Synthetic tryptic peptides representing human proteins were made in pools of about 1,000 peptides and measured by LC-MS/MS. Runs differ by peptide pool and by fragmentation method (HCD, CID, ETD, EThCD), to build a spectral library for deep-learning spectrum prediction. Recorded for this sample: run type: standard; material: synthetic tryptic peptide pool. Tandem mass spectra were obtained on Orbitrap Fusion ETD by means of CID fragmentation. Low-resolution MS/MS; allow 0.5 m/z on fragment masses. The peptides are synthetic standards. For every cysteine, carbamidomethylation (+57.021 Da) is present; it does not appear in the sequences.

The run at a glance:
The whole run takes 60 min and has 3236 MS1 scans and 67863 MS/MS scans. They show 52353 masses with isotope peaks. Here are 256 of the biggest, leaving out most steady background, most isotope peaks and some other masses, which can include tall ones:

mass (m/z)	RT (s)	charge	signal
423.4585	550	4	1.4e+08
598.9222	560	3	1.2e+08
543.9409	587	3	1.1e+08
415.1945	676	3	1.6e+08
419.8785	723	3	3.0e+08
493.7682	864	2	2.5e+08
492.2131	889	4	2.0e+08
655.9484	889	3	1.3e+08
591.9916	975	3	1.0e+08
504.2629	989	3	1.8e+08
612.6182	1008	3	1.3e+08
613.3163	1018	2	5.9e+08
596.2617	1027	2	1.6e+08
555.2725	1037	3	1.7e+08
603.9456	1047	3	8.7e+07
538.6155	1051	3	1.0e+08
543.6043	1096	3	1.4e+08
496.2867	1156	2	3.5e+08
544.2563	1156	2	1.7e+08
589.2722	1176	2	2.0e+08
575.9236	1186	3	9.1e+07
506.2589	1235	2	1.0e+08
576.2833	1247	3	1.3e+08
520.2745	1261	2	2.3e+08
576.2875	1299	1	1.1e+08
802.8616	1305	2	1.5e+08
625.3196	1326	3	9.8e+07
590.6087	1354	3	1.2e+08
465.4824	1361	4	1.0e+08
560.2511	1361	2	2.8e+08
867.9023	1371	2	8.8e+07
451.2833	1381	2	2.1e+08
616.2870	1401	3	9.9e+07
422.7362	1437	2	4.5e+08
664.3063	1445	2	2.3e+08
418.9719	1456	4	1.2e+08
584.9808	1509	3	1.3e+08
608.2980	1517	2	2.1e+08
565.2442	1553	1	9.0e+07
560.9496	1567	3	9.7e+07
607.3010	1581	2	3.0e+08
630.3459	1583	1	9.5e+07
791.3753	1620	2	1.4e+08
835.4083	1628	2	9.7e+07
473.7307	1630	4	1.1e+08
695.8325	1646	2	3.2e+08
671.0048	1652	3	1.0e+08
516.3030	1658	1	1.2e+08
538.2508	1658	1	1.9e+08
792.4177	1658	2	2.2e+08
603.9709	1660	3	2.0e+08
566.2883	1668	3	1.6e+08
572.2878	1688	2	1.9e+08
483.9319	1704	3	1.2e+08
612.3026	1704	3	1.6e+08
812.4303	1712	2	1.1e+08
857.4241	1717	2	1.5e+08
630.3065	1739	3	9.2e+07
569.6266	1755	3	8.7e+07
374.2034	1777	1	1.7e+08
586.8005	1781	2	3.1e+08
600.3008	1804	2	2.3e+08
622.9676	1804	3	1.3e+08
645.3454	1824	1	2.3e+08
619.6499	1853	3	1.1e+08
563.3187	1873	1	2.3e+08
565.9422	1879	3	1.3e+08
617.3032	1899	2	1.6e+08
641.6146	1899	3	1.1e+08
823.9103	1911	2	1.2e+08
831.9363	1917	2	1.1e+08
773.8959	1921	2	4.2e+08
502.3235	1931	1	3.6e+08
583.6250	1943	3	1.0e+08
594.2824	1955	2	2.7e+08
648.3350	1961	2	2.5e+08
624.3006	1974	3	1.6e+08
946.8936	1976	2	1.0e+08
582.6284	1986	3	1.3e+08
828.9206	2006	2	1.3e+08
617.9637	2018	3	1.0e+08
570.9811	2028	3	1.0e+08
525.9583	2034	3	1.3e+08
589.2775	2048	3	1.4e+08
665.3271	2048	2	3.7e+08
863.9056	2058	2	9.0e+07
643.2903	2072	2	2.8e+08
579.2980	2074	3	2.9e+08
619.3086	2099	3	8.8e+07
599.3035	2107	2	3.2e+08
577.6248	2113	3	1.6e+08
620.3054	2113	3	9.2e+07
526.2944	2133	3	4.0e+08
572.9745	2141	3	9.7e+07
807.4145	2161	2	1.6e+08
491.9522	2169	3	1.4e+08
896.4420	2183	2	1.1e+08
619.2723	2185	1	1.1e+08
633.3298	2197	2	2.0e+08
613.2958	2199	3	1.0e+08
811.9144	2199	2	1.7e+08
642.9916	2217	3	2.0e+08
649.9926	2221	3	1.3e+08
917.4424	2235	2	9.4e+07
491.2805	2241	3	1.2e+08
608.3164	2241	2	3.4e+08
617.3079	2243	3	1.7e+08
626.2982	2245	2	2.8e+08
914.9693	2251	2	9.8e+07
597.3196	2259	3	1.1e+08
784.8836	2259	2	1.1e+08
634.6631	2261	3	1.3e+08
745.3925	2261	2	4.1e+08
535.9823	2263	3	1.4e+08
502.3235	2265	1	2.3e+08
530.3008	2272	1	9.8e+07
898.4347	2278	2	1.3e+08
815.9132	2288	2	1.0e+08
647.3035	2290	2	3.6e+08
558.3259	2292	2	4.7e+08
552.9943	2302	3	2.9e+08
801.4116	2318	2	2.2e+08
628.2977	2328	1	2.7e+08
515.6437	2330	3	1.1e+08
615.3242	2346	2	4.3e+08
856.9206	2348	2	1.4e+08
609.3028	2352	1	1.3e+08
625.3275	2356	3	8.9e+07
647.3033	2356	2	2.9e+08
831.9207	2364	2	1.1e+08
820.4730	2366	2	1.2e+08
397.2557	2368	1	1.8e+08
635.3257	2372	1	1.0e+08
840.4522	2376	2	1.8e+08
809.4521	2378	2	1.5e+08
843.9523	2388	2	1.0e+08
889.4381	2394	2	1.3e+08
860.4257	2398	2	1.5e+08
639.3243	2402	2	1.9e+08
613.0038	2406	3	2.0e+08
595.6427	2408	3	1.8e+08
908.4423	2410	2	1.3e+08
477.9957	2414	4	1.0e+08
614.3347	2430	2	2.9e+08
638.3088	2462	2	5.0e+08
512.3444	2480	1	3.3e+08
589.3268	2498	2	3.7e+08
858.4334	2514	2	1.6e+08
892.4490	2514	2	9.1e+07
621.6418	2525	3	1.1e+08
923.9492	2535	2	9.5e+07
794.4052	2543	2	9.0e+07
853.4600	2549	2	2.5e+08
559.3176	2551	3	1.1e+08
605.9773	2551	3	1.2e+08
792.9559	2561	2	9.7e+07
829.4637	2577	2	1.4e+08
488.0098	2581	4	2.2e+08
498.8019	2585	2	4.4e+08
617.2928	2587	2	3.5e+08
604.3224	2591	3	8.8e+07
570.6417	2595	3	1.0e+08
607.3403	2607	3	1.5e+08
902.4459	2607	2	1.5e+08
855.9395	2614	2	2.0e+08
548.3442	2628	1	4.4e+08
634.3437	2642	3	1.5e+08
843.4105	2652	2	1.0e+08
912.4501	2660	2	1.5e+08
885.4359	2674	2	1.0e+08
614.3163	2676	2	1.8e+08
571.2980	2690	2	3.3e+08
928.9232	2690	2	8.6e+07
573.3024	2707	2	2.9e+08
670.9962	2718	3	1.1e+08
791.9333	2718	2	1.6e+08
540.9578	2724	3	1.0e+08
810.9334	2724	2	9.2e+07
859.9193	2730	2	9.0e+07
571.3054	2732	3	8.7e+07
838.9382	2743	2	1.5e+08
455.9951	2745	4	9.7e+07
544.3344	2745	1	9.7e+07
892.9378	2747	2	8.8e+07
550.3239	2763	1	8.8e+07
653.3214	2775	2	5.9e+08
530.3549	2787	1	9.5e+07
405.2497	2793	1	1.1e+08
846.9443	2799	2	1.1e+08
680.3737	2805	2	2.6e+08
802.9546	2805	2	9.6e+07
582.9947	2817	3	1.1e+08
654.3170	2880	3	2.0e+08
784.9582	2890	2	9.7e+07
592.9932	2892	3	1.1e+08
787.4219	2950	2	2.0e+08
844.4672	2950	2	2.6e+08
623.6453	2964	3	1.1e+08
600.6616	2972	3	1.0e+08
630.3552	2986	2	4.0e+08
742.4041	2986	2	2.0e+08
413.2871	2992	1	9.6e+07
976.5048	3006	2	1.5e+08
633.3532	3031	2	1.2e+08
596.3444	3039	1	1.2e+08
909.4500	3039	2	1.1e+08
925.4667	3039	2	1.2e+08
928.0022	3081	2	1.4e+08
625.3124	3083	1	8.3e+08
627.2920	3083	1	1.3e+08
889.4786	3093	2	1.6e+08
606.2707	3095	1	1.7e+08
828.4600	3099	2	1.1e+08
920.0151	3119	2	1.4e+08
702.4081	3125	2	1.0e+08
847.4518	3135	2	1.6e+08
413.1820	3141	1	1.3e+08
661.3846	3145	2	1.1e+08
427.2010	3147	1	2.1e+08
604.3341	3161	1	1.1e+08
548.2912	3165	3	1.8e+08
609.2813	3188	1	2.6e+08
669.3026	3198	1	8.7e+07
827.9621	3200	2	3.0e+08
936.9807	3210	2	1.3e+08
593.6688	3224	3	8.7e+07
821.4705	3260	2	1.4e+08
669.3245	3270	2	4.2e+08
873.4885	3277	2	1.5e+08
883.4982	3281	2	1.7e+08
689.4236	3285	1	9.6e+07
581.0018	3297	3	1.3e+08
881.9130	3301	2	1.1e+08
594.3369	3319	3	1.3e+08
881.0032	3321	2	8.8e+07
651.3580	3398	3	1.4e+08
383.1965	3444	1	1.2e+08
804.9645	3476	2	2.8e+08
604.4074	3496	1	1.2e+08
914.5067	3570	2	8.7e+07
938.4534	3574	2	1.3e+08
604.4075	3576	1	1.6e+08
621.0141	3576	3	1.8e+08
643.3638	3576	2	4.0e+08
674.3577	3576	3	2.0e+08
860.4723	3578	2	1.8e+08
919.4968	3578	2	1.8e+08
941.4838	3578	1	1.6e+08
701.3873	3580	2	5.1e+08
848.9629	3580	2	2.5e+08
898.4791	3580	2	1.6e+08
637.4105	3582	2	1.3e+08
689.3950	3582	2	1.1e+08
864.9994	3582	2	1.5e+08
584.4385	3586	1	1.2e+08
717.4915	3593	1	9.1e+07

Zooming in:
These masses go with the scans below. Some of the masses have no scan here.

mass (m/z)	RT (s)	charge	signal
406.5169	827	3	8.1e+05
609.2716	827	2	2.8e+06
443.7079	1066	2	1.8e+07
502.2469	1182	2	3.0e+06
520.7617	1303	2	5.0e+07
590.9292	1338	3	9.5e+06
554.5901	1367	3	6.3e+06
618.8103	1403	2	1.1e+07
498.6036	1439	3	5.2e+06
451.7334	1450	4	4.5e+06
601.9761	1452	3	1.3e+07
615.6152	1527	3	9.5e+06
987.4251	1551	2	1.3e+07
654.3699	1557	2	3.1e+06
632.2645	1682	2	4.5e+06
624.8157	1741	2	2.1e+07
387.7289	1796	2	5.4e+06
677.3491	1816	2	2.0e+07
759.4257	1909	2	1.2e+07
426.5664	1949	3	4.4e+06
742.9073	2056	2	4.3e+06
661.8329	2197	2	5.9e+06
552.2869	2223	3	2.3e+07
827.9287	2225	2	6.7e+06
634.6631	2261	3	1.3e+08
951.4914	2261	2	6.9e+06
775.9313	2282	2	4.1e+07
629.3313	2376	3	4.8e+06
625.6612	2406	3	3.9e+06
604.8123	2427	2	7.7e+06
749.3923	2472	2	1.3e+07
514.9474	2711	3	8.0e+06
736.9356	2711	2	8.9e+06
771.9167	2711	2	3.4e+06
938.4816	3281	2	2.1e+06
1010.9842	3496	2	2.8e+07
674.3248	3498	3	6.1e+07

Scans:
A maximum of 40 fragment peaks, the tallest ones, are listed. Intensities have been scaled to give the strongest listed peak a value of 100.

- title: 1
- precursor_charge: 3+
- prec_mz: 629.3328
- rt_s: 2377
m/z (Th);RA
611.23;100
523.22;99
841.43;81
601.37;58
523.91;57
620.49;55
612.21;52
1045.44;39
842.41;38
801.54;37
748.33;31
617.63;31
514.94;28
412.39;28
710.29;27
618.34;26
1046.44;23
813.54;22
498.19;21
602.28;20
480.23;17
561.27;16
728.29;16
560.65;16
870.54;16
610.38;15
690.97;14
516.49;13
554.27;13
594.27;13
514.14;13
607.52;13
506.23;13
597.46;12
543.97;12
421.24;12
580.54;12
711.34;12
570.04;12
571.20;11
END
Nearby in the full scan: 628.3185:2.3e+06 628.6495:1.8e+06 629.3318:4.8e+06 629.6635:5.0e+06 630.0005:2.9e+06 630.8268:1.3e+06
Match: RELELSLPSLNQNMNK (confidence 0.90)
Marked peaks: 506.23 (y4), 748.33 (y6), 1045.44 (y9), 523.22 (y9^2+), 728.29 (b6), 841.43 (b7), 421.24 (b7^2+), 570.04 (b10^2+), 690.97 (b12^2+), 813.54 (b14^2+), 870.54 (b15^2+), 710.29 (b6-18), 842.41 (b7 13C), 1046.44 (y9 13C)

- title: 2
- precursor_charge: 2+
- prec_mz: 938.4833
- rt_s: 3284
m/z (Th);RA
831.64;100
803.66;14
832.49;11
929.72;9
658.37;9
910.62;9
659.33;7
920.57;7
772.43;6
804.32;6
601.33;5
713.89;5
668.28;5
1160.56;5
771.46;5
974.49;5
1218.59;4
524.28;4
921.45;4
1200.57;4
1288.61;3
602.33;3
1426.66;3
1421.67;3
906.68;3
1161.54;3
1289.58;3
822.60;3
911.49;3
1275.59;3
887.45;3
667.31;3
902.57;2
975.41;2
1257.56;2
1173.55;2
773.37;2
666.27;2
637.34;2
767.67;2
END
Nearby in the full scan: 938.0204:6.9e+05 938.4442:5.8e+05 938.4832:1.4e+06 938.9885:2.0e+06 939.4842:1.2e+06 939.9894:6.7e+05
Match: IPTYLQWSSYLSYVR (confidence 0.90)
Marked peaks: 524.28 (y4), 637.34 (y5), 887.45 (y7), 974.49 (y8), 1160.56 (y9), 1288.61 (y10), 902.57 (b7), 1421.67 (b12-18), 929.72 (parent-18^2+), 975.41 (y8 13C), 1161.54 (y9 13C), 1289.58 (y10 13C)

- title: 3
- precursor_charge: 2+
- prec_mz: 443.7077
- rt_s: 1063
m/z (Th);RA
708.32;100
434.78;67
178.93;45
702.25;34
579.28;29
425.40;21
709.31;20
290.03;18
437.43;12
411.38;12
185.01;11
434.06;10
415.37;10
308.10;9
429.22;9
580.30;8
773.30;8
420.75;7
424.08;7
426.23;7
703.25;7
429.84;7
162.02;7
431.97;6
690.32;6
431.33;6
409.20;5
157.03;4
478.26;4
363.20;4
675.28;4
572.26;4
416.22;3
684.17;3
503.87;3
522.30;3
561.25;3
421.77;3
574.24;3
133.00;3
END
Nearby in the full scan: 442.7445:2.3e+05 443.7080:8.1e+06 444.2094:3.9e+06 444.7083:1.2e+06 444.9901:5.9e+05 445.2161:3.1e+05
Match: LASHGLEC (confidence 0.99)
Marked peaks: 178.93 (y1), 308.10 (y2), 478.26 (y4), 702.25 (y6), 773.30 (y7), 185.01 (b2), 409.20 (b4), 579.28 (b6), 708.32 (b7), 162.02 (y1-17), 290.03 (y2-18), 684.17 (y6-18), 561.25 (b6-18), 690.32 (b7-18), 157.03 (a2), 434.78 (parent-18^2+), 580.30 (b6 13C), 703.25 (y6 13C), 709.31 (b7 13C)

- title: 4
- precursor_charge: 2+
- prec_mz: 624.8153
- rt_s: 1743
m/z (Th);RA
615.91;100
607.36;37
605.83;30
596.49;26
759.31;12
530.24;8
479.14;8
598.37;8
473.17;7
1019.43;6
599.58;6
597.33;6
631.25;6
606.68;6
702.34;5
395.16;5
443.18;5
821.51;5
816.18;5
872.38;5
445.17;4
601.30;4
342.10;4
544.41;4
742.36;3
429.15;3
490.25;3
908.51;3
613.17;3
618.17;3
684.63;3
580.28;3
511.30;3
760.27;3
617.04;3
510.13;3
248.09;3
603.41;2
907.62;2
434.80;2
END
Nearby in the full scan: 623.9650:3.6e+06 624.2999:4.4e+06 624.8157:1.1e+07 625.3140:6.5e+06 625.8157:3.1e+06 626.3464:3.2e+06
Match: QTFLQTSTSVH (confidence 0.99)
Marked peaks: 342.10 (y3), 443.18 (y4), 530.24 (y5), 631.25 (y6), 759.31 (y7), 872.38 (y8), 1019.43 (y9), 490.25 (b4), 618.17 (b5), 613.17 (y6-18), 742.36 (y7-17), 473.17 (b4-17), 601.30 (b5-17), 702.34 (b6-17), 615.91 (parent-18^2+), 760.27 (y7 13C)

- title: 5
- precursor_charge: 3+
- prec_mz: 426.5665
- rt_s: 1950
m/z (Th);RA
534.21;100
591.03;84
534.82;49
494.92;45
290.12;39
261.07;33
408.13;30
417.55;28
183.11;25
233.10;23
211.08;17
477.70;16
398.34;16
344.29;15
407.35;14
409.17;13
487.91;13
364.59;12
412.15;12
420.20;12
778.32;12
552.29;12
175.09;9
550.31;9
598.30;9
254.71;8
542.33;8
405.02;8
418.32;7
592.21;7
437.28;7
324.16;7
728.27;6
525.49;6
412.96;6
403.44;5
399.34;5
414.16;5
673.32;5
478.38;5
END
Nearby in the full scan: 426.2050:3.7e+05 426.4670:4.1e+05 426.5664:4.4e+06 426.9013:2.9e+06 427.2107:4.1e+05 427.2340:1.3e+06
Match: PLLILHGEDDR (confidence 0.99)
Marked peaks: 175.09 (y1), 290.12 (y2), 405.02 (y3), 534.21 (y4), 728.27 (y6), 364.59 (y6^2+), 477.70 (y8^2+), 591.03 (y10^2+), 211.08 (b2), 324.16 (b3), 437.28 (b4), 550.31 (b5), 344.29 (b6^2+), 494.92 (b9^2+), 552.29 (b10^2+), 412.15 (y7-18^2+), 183.11 (a2)

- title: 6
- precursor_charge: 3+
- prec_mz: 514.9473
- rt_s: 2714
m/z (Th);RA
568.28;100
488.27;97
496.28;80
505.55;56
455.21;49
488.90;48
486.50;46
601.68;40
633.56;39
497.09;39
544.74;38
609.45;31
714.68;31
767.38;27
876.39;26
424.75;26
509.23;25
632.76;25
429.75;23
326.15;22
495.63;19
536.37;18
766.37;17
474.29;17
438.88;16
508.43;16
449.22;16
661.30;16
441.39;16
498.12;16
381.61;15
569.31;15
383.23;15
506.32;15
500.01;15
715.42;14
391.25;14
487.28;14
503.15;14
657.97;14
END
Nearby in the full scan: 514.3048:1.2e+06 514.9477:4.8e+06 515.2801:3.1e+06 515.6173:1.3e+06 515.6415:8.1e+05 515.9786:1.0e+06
Match: RIYDITNVLEGIH (confidence 0.99)
Marked peaks: 326.15 (y3), 455.21 (y4), 568.28 (y5), 391.25 (y7^2+), 661.30 (b5), 381.61 (b6^2+), 876.39 (b7), 438.88 (b7^2+), 488.27 (b8^2+), 544.74 (b9^2+), 609.45 (b10^2+), 429.75 (b7-18^2+), 509.23 (parent-18^3+), 569.31 (y5 13C)

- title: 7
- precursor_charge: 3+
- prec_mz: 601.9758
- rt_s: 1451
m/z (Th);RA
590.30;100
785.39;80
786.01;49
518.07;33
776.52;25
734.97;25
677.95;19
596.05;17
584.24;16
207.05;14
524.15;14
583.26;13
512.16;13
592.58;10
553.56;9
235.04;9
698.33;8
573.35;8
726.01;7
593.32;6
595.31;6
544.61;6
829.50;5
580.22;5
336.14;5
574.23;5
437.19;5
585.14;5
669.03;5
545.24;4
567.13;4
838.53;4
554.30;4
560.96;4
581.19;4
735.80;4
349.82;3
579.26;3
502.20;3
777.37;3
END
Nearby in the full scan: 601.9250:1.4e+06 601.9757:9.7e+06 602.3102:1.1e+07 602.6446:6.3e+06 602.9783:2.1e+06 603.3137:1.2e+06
Match: SFTNFSQLSAHAKTHK (confidence 0.90)
Marked peaks: 584.24 (y5), 560.96 (y10^2+), 677.95 (y12^2+), 734.97 (y13^2+), 785.39 (y14^2+), 524.15 (y14^3+), 573.35 (y15^3+), 235.04 (b2), 336.14 (b3), 829.50 (b15^2+), 553.56 (b15^3+), 776.52 (y14-18^2+), 518.07 (y14-18^3+), 579.26 (b5-18), 580.22 (b5-17), 207.05 (a2), 585.14 (y5 13C)

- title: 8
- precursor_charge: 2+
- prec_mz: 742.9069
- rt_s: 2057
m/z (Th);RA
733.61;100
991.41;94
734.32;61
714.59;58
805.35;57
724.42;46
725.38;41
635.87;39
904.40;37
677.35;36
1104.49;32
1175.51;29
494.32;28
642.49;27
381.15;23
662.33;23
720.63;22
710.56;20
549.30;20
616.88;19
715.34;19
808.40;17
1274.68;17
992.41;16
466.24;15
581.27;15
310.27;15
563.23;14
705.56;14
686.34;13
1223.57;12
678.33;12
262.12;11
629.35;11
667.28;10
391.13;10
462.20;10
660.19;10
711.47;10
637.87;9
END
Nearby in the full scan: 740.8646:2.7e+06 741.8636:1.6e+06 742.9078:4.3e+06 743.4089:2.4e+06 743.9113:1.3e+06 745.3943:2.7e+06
Match: PLVALSVQNTAESR (confidence 0.99)
Marked peaks: 262.12 (y2), 391.13 (y3), 462.20 (y4), 563.23 (y5), 677.35 (y6), 805.35 (y7), 904.40 (y8), 991.41 (y9), 1104.49 (y10), 1175.51 (y11), 1274.68 (y12), 637.87 (y12^2+), 310.27 (b3), 381.15 (b4), 494.32 (b5), 581.27 (b6), 808.40 (b8), 1223.57 (b12), 660.19 (y6-17), 662.33 (b7-18), 466.24 (a5), 733.61 (parent-18^2+), 678.33 (y6 13C), 992.41 (y9 13C)

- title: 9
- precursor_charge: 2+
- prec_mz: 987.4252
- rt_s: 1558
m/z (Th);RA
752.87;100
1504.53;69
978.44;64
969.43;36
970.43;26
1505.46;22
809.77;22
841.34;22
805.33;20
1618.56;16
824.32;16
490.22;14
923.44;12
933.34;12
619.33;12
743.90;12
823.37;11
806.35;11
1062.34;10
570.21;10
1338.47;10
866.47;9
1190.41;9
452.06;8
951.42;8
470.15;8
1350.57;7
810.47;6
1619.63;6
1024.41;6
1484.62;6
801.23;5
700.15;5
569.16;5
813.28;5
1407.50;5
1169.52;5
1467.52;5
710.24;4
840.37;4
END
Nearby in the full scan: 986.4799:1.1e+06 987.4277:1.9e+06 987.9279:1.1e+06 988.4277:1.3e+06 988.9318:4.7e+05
Match: QNINPGCQEQWEGEER (confidence 0.99)
Marked peaks: 490.22 (y4), 619.33 (y5), 805.33 (y6), 933.34 (y7), 1062.34 (y8), 1190.41 (y9), 1350.57 (y10), 1407.50 (y11), 1504.53 (y12), 752.87 (y12^2+), 1618.56 (y13), 809.77 (y13^2+), 866.47 (y14^2+), 923.44 (y15^2+), 470.15 (b4), 1169.52 (b10), 1484.62 (b12), 743.90 (y12-18^2+), 452.06 (b4-18), 1024.41 (b9-17), 1338.47 (b11-17), 1467.52 (b12-17), 978.44 (parent-18^2+), 806.35 (y6 13C), 1505.46 (y12 13C), 1619.63 (y13 13C)

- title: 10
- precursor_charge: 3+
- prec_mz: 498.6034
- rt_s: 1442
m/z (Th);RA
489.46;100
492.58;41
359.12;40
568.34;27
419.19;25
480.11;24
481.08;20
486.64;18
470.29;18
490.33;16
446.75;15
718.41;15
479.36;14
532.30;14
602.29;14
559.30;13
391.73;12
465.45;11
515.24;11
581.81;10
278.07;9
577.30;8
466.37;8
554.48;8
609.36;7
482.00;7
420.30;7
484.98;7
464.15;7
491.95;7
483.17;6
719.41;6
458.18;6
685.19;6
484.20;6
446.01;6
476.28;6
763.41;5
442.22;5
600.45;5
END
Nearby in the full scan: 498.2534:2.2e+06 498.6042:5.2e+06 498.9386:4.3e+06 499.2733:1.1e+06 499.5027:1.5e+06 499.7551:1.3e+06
Match: IYKASSLESGVPSR (confidence 0.99)
Marked peaks: 359.12 (y3), 515.24 (y5), 602.29 (y6), 609.36 (y12^2+), 476.28 (b4), 763.41 (b7), 446.75 (b8^2+), 568.34 (b11^2+), 559.30 (b11-18^2+), 492.58 (parent-18^3+)

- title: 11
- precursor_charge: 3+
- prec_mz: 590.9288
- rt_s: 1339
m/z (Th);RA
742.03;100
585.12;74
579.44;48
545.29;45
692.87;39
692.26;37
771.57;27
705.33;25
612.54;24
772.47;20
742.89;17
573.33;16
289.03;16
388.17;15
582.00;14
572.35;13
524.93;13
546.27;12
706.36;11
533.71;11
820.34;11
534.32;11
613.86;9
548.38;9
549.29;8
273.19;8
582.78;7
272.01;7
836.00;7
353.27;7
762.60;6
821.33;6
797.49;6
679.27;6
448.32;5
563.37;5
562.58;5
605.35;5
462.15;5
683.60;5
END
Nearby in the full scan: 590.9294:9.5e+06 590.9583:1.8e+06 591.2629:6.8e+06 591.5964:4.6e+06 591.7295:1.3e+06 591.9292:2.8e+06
Match: CQVCGKAFDCPSSVR (confidence 0.99)
Marked peaks: 448.32 (y4), 545.29 (y5), 273.19 (y5^2+), 705.33 (y6), 353.27 (y6^2+), 820.34 (y7), 612.54 (y11^2+), 692.26 (y12^2+), 742.03 (y13^2+), 289.03 (b2), 388.17 (b3), 533.71 (b9^2+), 613.86 (b10^2+), 272.01 (b2-17), 524.93 (b9-18^2+), 585.12 (parent-18^3+), 546.27 (y5 13C), 706.36 (y6 13C), 821.33 (y7 13C)

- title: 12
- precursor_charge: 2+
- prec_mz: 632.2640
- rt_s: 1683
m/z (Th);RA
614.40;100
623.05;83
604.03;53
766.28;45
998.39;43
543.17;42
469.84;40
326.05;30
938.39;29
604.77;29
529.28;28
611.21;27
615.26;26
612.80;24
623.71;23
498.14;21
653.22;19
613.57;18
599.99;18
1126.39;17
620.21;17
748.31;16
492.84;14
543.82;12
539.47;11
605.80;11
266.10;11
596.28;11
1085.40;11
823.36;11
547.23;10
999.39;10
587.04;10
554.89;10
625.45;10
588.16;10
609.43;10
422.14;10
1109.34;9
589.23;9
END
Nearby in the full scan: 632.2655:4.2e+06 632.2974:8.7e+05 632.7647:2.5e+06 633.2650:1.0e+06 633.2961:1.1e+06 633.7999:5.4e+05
Match: HQSYHIGDFC (confidence 0.99)
Marked peaks: 326.05 (y2), 611.21 (y5), 748.31 (y6), 998.39 (y8), 1126.39 (y9), 266.10 (b2), 653.22 (b5), 766.28 (b6), 823.36 (b7), 938.39 (b8), 469.84 (b8^2+), 1085.40 (b9), 543.17 (b9^2+), 554.89 (y9-18^2+), 498.14 (y4 or b4-18), 623.05 (parent-18^2+), 999.39 (y8 13C)

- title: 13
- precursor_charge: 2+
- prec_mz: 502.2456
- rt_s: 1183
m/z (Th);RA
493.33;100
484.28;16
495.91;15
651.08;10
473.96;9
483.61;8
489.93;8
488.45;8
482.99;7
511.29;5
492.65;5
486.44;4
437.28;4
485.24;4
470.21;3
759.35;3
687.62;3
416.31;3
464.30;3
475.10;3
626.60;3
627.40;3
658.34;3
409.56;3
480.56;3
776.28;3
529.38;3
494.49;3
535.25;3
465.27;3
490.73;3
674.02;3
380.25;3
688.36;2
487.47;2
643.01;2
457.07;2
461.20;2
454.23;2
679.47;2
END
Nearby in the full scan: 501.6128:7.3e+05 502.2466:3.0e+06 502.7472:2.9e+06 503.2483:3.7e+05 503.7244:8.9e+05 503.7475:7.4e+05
Match: EDTFGGHLK (confidence 0.99)
Marked peaks: 454.23 (y4), 511.29 (y5), 658.34 (y6), 759.35 (y7), 437.28 (y4-17), 493.33 (parent-18^2+)

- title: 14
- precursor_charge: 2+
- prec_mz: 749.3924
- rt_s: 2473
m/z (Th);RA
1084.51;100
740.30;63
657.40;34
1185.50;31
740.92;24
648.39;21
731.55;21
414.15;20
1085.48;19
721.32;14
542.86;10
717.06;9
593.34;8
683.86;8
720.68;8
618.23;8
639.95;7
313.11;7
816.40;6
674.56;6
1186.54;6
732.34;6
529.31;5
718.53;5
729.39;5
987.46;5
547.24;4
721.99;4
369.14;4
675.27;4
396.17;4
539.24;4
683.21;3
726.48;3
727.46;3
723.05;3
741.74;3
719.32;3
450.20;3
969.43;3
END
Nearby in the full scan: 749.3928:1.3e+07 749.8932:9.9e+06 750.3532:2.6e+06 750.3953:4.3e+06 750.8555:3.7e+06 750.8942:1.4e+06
Match: AIQTPGNSSLM[Oxidation]LHL (confidence 0.99)
Marked peaks: 529.31 (y4), 729.39 (y6), 816.40 (y7), 987.46 (y9), 1084.51 (y10), 542.86 (y10^2+), 1185.50 (y11), 593.34 (y11^2+), 657.40 (y12^2+), 313.11 (b3), 414.15 (b4), 683.86 (b13^2+), 648.39 (y12-18^2+), 396.17 (b4-18), 740.30 (parent-18^2+), 1085.48 (y10 13C), 1186.54 (y11 13C)

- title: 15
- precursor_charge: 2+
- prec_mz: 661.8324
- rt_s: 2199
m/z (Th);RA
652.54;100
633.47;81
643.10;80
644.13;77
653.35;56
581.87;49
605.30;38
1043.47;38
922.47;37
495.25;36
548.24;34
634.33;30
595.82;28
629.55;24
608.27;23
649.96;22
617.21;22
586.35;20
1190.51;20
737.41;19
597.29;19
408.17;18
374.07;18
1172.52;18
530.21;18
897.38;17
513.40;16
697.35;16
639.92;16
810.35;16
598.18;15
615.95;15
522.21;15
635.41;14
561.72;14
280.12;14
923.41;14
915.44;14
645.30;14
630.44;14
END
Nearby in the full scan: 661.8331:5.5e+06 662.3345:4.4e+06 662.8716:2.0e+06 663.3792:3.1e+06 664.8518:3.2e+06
Match: EASIGQELSKFN (confidence 0.99)
Marked peaks: 280.12 (y2), 408.17 (y3), 495.25 (y4), 608.27 (y5), 737.41 (y6), 922.47 (y8), 561.72 (y10^2+), 597.29 (y11^2+), 586.35 (b6), 915.44 (b9), 1043.47 (b10), 522.21 (b10^2+), 1190.51 (b11), 595.82 (b11^2+), 697.35 (b7-18), 810.35 (b8-18), 897.38 (b9-18), 1172.52 (b11-18), 652.54 (parent-18^2+), 923.41 (y8 13C)

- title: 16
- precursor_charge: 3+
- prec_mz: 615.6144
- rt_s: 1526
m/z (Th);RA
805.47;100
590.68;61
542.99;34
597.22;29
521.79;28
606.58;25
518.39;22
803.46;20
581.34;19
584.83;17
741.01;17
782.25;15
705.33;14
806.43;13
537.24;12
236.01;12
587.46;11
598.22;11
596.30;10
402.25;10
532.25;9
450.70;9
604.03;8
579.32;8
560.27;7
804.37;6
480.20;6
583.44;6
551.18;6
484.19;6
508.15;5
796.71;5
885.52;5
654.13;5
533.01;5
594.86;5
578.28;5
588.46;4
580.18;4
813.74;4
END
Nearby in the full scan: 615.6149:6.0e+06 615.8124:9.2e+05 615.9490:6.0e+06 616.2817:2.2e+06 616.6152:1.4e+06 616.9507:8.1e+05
Match: IIHPEVNPYKCEECG (confidence 0.99)
Marked peaks: 236.01 (y2), 654.13 (y5), 782.25 (y6), 521.79 (y8^2+), 803.46 (b7), 402.25 (b7^2+), 450.70 (b8^2+), 532.25 (b9^2+), 596.30 (b10^2+), 741.01 (b12^2+), 805.47 (b13^2+), 885.52 (b14^2+), 590.68 (b14^3+), 587.46 (b10-18^2+), 804.37 (b7 13C)

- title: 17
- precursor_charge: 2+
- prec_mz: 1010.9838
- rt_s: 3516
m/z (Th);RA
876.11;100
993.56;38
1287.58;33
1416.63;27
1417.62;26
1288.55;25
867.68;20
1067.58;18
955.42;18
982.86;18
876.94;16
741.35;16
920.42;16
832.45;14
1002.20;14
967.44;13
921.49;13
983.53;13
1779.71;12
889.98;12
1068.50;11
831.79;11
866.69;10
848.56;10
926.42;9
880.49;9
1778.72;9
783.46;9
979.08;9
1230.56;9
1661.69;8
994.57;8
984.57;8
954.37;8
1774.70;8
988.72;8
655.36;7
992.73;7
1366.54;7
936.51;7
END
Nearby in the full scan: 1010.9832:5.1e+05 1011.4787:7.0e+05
Match: GWDFVEGYFHQFFLTK (confidence 0.99)
Marked peaks: 655.36 (y5), 783.46 (y6), 920.42 (y7), 1067.58 (y8), 1230.56 (y9), 1287.58 (y10), 1416.63 (y11), 831.79 (y13^2+), 982.86 (y15^2+), 954.37 (b8), 1366.54 (b11), 880.49 (y14-18^2+), 936.51 (b8-18), 926.42 (a8), 1002.20 (parent-18^2+), 1068.50 (y8 13C), 1288.55 (y10 13C), 1417.62 (y11 13C)

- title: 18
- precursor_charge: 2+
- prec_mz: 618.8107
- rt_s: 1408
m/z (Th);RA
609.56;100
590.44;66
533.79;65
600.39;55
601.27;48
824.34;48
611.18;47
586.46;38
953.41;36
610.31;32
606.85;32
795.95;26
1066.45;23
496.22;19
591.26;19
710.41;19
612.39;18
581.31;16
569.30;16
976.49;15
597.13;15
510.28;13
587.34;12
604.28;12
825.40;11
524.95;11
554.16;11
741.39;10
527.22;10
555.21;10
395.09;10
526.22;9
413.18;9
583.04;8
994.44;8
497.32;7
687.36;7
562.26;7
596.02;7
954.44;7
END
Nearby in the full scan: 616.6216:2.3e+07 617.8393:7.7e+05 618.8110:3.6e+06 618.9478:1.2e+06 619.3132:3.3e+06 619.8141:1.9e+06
Match: VALENVDTTM[Oxidation]K (confidence 0.99)
Marked peaks: 395.09 (y3), 496.22 (y4), 611.18 (y5), 710.41 (y6), 824.34 (y7), 953.41 (y8), 1066.45 (y9), 533.79 (y9^2+), 569.30 (y10^2+), 413.18 (b4), 527.22 (b5), 741.39 (b7), 510.28 (b5-17), 609.56 (parent-18^2+), 497.32 (y4 13C), 954.44 (y8 13C)

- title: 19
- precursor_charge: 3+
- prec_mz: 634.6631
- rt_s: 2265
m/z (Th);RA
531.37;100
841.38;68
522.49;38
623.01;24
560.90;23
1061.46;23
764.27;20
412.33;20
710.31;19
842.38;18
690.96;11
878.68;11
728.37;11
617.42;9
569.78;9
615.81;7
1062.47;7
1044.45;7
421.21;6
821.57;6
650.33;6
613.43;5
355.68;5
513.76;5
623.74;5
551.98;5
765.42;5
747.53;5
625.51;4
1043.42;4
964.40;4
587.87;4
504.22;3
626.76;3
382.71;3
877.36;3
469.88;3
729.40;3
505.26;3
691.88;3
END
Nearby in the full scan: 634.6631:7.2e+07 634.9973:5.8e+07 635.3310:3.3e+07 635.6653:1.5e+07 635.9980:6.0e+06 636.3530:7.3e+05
Compared with scan 1, the neutral mass is about 15.99 Da heavier. Recurring here: that scan's b6, b7, b7^2+, b10^2+ and b12^2+. Shifted by that mass, divided by the ion's charge: that scan's b14^2+ to 821.57, b15^2+ to 878.68, y6 to 764.27, y9 to 1061.46, y9^2+ to 531.37.
Match: RELELSLPSLNQNM[Oxidation]NK (confidence 0.99)
Marked peaks: 650.33 (y5), 764.27 (y6), 382.71 (y6^2+), 877.36 (y7), 964.40 (y8), 1061.46 (y9), 531.37 (y9^2+), 587.87 (y10^2+), 728.37 (b6), 841.38 (b7), 421.21 (b7^2+), 469.88 (b8^2+), 569.78 (b10^2+), 626.76 (b11^2+), 690.96 (b12^2+), 821.57 (b14^2+), 878.68 (b15^2+), 1043.42 (y9-18), 1044.45 (y9-17), 710.31 (b6-18), 560.90 (b10-18^2+), 522.49 (y4 or y9-18^2+), 729.40 (b6 13C), 765.42 (y6 13C), 842.38 (b7 13C), 1062.47 (y9 13C)

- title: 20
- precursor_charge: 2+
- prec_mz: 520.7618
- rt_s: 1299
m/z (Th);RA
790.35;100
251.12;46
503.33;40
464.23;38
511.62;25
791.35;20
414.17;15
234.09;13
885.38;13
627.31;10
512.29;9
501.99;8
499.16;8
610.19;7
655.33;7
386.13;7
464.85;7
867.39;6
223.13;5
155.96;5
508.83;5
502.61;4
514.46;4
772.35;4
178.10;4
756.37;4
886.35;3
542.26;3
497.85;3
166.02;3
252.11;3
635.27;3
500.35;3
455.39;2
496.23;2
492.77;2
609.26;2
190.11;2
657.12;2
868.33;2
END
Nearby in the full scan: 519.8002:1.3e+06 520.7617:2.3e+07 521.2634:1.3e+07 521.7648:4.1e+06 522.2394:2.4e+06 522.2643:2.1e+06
Match: LHYQLTEH (confidence 0.99)
Marked peaks: 155.96 (y1), 499.16 (y4), 627.31 (y5), 790.35 (y6), 464.23 (y7^2+), 251.12 (b2), 414.17 (b3), 542.26 (b4), 655.33 (b5), 756.37 (b6), 885.38 (b7), 609.26 (y5-18), 610.19 (y5-17), 772.35 (y6-18), 234.09 (b2-17), 867.39 (b7-18), 223.13 (a2), 511.62 (parent-18^2+), 500.35 (y4 13C), 791.35 (y6 13C), 886.35 (b7 13C)

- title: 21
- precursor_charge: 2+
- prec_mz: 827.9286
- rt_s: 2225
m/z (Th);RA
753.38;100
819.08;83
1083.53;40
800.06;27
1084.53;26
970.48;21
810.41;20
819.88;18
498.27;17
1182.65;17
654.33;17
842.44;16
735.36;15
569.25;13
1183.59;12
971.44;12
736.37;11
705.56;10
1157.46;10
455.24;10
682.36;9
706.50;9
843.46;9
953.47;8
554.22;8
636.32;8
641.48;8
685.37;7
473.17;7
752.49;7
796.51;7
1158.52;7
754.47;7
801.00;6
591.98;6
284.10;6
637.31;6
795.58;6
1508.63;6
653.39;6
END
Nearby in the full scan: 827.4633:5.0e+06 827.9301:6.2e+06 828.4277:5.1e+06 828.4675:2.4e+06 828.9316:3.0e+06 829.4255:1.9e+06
Match: EDEVVLQCIATIHK (confidence 0.99)
Marked peaks: 284.10 (y2), 498.27 (y4), 569.25 (y5), 682.36 (y6), 842.44 (y7), 970.48 (y8), 1083.53 (y9), 1182.65 (y10), 591.98 (y10^2+), 641.48 (y11^2+), 473.17 (b4), 685.37 (b6), 1157.46 (b10), 1508.63 (b13), 953.47 (y8-17), 455.24 (b4-18), 554.22 (b5-18), 796.51 (b7-17), 819.08 (parent-18^2+), 843.46 (y7 13C), 971.44 (y8 13C), 1084.53 (y9 13C), 1158.52 (b10 13C), 1183.59 (y10 13C)

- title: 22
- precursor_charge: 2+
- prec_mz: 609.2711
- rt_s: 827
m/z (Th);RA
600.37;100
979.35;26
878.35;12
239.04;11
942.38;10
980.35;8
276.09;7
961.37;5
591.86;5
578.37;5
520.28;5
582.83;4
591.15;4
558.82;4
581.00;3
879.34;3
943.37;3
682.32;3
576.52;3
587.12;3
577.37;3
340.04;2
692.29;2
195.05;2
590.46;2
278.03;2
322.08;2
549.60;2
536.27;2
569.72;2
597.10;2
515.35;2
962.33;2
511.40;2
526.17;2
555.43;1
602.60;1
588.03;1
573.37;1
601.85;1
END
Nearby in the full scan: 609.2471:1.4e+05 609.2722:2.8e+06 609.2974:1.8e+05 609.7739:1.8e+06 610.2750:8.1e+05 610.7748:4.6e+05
Match: THTGERPYPC (confidence 0.99)
Marked peaks: 276.09 (y2), 692.29 (y5), 878.35 (y7), 979.35 (y8), 558.82 (y9^2+), 239.04 (b2), 340.04 (b3), 526.17 (b5), 682.32 (b6), 942.38 (b8), 961.37 (y8-18), 322.08 (b3-18), 600.37 (parent-18^2+), 879.34 (y7 13C), 943.37 (b8 13C), 980.35 (y8 13C)

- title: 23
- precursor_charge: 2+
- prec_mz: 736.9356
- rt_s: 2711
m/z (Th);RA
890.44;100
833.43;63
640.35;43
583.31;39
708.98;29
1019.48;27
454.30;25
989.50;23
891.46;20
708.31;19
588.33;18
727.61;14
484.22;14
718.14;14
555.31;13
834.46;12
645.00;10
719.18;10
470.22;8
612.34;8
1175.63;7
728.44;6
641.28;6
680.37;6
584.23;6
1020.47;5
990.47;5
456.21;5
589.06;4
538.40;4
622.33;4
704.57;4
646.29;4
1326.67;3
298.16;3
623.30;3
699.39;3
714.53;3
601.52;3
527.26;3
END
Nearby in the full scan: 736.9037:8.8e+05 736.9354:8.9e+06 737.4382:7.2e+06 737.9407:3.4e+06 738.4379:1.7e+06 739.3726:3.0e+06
Match: ALIWVGPPGQPPLK (confidence 0.99)
Marked peaks: 454.30 (y4), 833.43 (y8), 890.44 (y9), 989.50 (y10), 1175.63 (y11), 588.33 (y11^2+), 645.00 (y12^2+), 298.16 (b3), 484.22 (b4), 583.31 (b5), 640.35 (b6), 834.46 (b8), 1019.48 (b10), 1326.67 (b13), 456.21 (a4), 555.31 (a5), 612.34 (a6), 727.61 (parent-18^2+), 584.23 (b5 13C), 641.28 (b6 13C), 990.47 (y10 13C), 1020.47 (b10 13C)

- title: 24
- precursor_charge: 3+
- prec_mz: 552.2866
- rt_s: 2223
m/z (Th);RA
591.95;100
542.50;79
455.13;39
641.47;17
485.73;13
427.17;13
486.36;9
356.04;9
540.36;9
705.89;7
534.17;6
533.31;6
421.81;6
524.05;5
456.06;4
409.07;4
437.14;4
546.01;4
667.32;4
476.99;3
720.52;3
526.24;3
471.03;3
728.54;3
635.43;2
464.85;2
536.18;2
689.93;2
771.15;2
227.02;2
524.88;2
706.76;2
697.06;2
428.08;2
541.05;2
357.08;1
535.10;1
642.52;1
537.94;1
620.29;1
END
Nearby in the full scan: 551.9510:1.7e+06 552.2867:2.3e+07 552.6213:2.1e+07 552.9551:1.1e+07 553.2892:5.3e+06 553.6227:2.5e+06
Match: EDEVVLQCIATIHK (confidence 0.90)
Marked peaks: 421.81 (y7^2+), 485.73 (y8^2+), 542.50 (y9^2+), 591.95 (y10^2+), 641.47 (y11^2+), 705.89 (y12^2+), 471.03 (y12^3+), 533.31 (y9-18^2+), 455.13 (b4-18), 667.32 (b6-18), 356.04 (b3-18 or y9-18^3+), 456.06 (b4-18 13C)

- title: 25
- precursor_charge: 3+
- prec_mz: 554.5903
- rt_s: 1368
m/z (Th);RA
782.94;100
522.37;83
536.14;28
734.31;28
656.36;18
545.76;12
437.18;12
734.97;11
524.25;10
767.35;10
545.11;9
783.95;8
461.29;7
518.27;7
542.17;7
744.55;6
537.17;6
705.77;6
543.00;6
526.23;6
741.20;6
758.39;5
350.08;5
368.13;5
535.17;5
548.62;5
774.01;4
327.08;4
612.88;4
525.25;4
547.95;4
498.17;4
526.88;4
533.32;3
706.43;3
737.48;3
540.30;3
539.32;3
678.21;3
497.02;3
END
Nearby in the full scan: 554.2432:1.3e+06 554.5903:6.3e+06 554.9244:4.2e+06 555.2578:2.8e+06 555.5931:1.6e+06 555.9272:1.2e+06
Match: PPGVSLVRDGCGCCK (confidence 0.99)
Marked peaks: 524.25 (y4), 741.20 (y6), 612.88 (y10^2+), 656.36 (y11^2+), 734.31 (y13^2+), 782.94 (y14^2+), 522.37 (y14^3+), 461.29 (b9^2+), 758.39 (b14^2+), 533.32 (b6-18), 525.25 (y4 13C)

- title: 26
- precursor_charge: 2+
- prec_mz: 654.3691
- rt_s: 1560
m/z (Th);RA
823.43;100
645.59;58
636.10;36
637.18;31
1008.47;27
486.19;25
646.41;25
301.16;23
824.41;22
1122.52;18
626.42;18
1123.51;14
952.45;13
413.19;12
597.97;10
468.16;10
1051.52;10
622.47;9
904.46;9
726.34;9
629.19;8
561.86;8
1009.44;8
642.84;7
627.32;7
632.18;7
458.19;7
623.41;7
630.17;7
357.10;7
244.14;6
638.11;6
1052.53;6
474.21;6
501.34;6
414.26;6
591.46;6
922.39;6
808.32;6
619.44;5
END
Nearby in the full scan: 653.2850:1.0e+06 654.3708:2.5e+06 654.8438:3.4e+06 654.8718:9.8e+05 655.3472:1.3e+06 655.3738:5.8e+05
Match: GKAFNQSLTLTK (confidence 0.90)
Marked peaks: 904.46 (y8), 1051.52 (y9), 1122.52 (y10), 561.86 (y10^2+), 474.21 (b9^2+), 501.34 (b5-17), 629.19 (b6-17), 645.59 (parent-18^2+), 1052.53 (y9 13C), 1123.51 (y10 13C)

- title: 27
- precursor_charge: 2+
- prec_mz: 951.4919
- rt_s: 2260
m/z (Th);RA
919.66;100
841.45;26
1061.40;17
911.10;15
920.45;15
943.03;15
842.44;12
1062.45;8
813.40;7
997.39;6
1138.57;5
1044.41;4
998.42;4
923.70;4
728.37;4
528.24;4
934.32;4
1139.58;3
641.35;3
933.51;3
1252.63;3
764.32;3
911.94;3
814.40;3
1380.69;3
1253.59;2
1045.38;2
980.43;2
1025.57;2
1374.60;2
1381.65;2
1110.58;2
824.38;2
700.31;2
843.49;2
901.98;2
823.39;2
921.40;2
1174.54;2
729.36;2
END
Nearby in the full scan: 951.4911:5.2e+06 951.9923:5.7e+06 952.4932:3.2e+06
The same neutral mass as scan 19, at another charge and at about the same time. The peaks in common include that scan's b6, b7, y6 and y9.
Match: RELELSLPSLNQNM[Oxidation]NK (confidence 0.99)
Marked peaks: 764.32 (y6), 1061.40 (y9), 528.24 (b4), 641.35 (b5), 728.37 (b6), 841.45 (b7), 1025.57 (b9), 1138.57 (b10), 1252.63 (b11), 1380.69 (b12), 1044.41 (y9-17), 823.39 (b7-18), 824.38 (b7-17), 813.40 (a7), 729.36 (b6 13C), 842.44 (b7 13C), 1045.38 (y9-17 13C), 1062.45 (y9 13C), 1139.58 (b10 13C), 1253.59 (b11 13C), 1381.65 (b12 13C)

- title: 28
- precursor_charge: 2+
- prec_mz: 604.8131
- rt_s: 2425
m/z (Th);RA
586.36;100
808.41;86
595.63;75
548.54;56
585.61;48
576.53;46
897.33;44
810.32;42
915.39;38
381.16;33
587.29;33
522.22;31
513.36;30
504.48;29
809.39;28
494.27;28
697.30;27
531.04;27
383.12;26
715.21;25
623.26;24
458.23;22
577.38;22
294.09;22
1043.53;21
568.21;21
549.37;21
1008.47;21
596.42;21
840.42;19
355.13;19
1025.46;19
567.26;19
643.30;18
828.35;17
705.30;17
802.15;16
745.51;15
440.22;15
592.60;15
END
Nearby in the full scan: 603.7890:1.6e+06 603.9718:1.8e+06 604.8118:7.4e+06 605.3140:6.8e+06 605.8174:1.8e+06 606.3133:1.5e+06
Compared with scan 15, the neutral mass is about 114.04 Da lighter. Shared peaks include scan 15's b6, b9, b10 and b10^2+. Moved by the same mass: that scan's y3 to 294.09 (y2 here), y4 to 381.16 (y3 here), y5 to 494.27 (y4 here), y6 to 623.26 (y5 here), y8 to 808.41 (y7 here).
Match: EASIGQELSKF (confidence 0.99)
Marked peaks: 294.09 (y2), 381.16 (y3), 494.27 (y4), 623.26 (y5), 808.41 (y7), 1008.47 (y9), 458.23 (b5), 586.36 (b6), 715.21 (b7), 828.35 (b8), 915.39 (b9), 1043.53 (b10), 522.22 (b10^2+), 383.12 (b4-18), 440.22 (b5-18), 568.21 (b6-18), 697.30 (b7-18), 810.32 (b8-18), 1025.46 (b10-18), 595.63 (parent-18^2+), 587.29 (b6 13C), 809.39 (y7 13C)

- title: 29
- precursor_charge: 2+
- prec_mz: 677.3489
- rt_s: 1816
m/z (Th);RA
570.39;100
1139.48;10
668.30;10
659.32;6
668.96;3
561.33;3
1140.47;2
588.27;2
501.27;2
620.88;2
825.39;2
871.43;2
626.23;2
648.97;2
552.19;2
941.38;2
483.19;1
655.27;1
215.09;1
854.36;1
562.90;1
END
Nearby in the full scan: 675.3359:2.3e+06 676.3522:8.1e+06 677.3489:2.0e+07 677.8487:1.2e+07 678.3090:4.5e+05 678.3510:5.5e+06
Match: LTPTSDISTGSFK (confidence 0.90)
Marked peaks: 1139.48 (y11), 570.39 (y11^2+), 215.09 (b2), 561.33 (y11-18^2+), 668.30 (parent-18^2+), 1140.47 (y11 13C)

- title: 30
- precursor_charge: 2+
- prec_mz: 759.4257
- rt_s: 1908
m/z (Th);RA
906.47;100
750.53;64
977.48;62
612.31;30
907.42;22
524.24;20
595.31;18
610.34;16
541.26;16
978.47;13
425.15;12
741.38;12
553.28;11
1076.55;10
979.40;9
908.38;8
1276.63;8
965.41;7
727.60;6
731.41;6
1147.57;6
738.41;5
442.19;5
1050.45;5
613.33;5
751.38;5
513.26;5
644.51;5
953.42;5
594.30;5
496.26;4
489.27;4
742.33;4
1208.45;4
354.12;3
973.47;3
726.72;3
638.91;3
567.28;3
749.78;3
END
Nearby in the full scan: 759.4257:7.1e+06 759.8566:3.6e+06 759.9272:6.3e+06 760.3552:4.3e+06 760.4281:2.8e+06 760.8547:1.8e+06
Match: QIEAVAPAQGPPALR (confidence 0.99)
Marked peaks: 553.28 (y5), 610.34 (y6), 738.41 (y7), 906.47 (y9), 977.48 (y10), 489.27 (y10^2+), 1076.55 (y11), 1147.57 (y12), 1276.63 (y13), 638.91 (y13^2+), 442.19 (b4), 541.26 (b5), 612.31 (b6), 965.41 (b10), 354.12 (b3-17), 425.15 (b4-17), 524.24 (b5-17), 594.30 (b6-18), 595.31 (b6-17), 513.26 (a5), 750.53 (parent-18^2+), 613.33 (b6 13C), 907.42 (y9 13C), 978.47 (y10 13C)

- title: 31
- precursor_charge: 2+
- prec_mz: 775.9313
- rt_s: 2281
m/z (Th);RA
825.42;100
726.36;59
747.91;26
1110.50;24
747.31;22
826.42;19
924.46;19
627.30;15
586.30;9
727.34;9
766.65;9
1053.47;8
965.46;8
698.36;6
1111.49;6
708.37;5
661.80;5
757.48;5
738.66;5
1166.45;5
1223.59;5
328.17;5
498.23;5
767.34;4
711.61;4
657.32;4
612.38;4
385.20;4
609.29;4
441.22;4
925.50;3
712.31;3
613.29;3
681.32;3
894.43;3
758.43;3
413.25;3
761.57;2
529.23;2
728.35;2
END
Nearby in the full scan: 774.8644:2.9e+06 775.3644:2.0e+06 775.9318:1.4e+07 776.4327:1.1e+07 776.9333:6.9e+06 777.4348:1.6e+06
Match: VEVLGEVPAAGGSPLR (confidence 0.99)
Marked peaks: 385.20 (y3), 529.23 (y5), 586.30 (y6), 657.32 (y7), 825.42 (y9), 924.46 (y10), 1053.47 (y11), 1110.50 (y12), 1223.59 (y13), 612.38 (y13^2+), 661.80 (y14^2+), 328.17 (b3), 441.22 (b4), 498.23 (b5), 627.30 (b6), 726.36 (b7), 894.43 (b9), 965.46 (b10), 1166.45 (b13), 609.29 (b6-18), 708.37 (b7-18), 698.36 (a7), 766.65 (parent-18^2+), 727.34 (b7 13C), 826.42 (y9 13C), 925.50 (y10 13C), 1111.49 (y12 13C)

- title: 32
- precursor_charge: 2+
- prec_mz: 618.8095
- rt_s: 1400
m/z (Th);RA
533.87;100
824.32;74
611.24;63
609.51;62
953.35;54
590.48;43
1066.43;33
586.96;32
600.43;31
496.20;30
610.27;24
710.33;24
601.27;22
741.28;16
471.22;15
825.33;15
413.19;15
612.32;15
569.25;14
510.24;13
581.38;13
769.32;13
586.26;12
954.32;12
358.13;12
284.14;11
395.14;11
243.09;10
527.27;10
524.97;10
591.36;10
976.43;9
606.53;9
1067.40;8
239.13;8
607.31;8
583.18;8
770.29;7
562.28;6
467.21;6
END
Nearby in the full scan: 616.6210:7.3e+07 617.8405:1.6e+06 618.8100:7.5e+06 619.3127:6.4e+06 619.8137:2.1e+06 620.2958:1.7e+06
The same precursor as scan 18 and at about the same time. Shared peaks include that scan's y4, y5, y6, y7, y8, y9, y9^2+ and y10^2+.
Match: VALENVDTTM[Oxidation]K (confidence 0.99)
Marked peaks: 496.20 (y4), 611.24 (y5), 710.33 (y6), 824.32 (y7), 953.35 (y8), 1066.43 (y9), 533.87 (y9^2+), 569.25 (y10^2+), 284.14 (b3), 413.19 (b4), 527.27 (b5), 741.28 (b7), 510.24 (b5-17), 395.14 (y3 or b4-18), 609.51 (parent-18^2+), 612.32 (y5 13C), 954.32 (y8 13C), 1067.40 (y9 13C)

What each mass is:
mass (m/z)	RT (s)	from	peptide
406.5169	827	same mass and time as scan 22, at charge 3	THTGERPYPC
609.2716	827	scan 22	THTGERPYPC
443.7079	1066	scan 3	LASHGLEC
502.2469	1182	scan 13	EDTFGGHLK
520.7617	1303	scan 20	LHYQLTEH
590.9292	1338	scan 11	CQVCGKAFDCPSSVR
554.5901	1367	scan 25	PPGVSLVRDGCGCCK
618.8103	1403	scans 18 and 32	VALENVDTTM[Oxidation]K
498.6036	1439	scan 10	IYKASSLESGVPSR
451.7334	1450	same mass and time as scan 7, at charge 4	SFTNFSQLSAHAKTHK
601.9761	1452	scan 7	SFTNFSQLSAHAKTHK
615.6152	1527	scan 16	IIHPEVNPYKCEECG
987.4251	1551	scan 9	QNINPGCQEQWEGEER
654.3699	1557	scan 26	GKAFNQSLTLTK
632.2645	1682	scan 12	HQSYHIGDFC
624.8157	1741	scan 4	QTFLQTSTSVH
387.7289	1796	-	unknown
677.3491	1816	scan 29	LTPTSDISTGSFK
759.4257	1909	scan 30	QIEAVAPAQGPPALR
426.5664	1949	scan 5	PLLILHGEDDR
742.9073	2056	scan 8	PLVALSVQNTAESR
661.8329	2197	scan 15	EASIGQELSKFN
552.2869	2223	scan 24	EDEVVLQCIATIHK
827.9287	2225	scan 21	EDEVVLQCIATIHK
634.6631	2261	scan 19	RELELSLPSLNQNM[Oxidation]NK
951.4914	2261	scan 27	RELELSLPSLNQNM[Oxidation]NK
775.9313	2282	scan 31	VEVLGEVPAAGGSPLR
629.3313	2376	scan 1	RELELSLPSLNQNMNK
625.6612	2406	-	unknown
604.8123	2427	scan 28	EASIGQELSKF
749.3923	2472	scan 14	AIQTPGNSSLM[Oxidation]LHL
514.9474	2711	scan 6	RIYDITNVLEGIH
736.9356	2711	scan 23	ALIWVGPPGQPPLK
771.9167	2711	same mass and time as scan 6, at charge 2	RIYDITNVLEGIH
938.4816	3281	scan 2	IPTYLQWSSYLSYVR
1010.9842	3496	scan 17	GWDFVEGYFHQFFLTK
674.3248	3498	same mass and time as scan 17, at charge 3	GWDFVEGYFHQFFLTK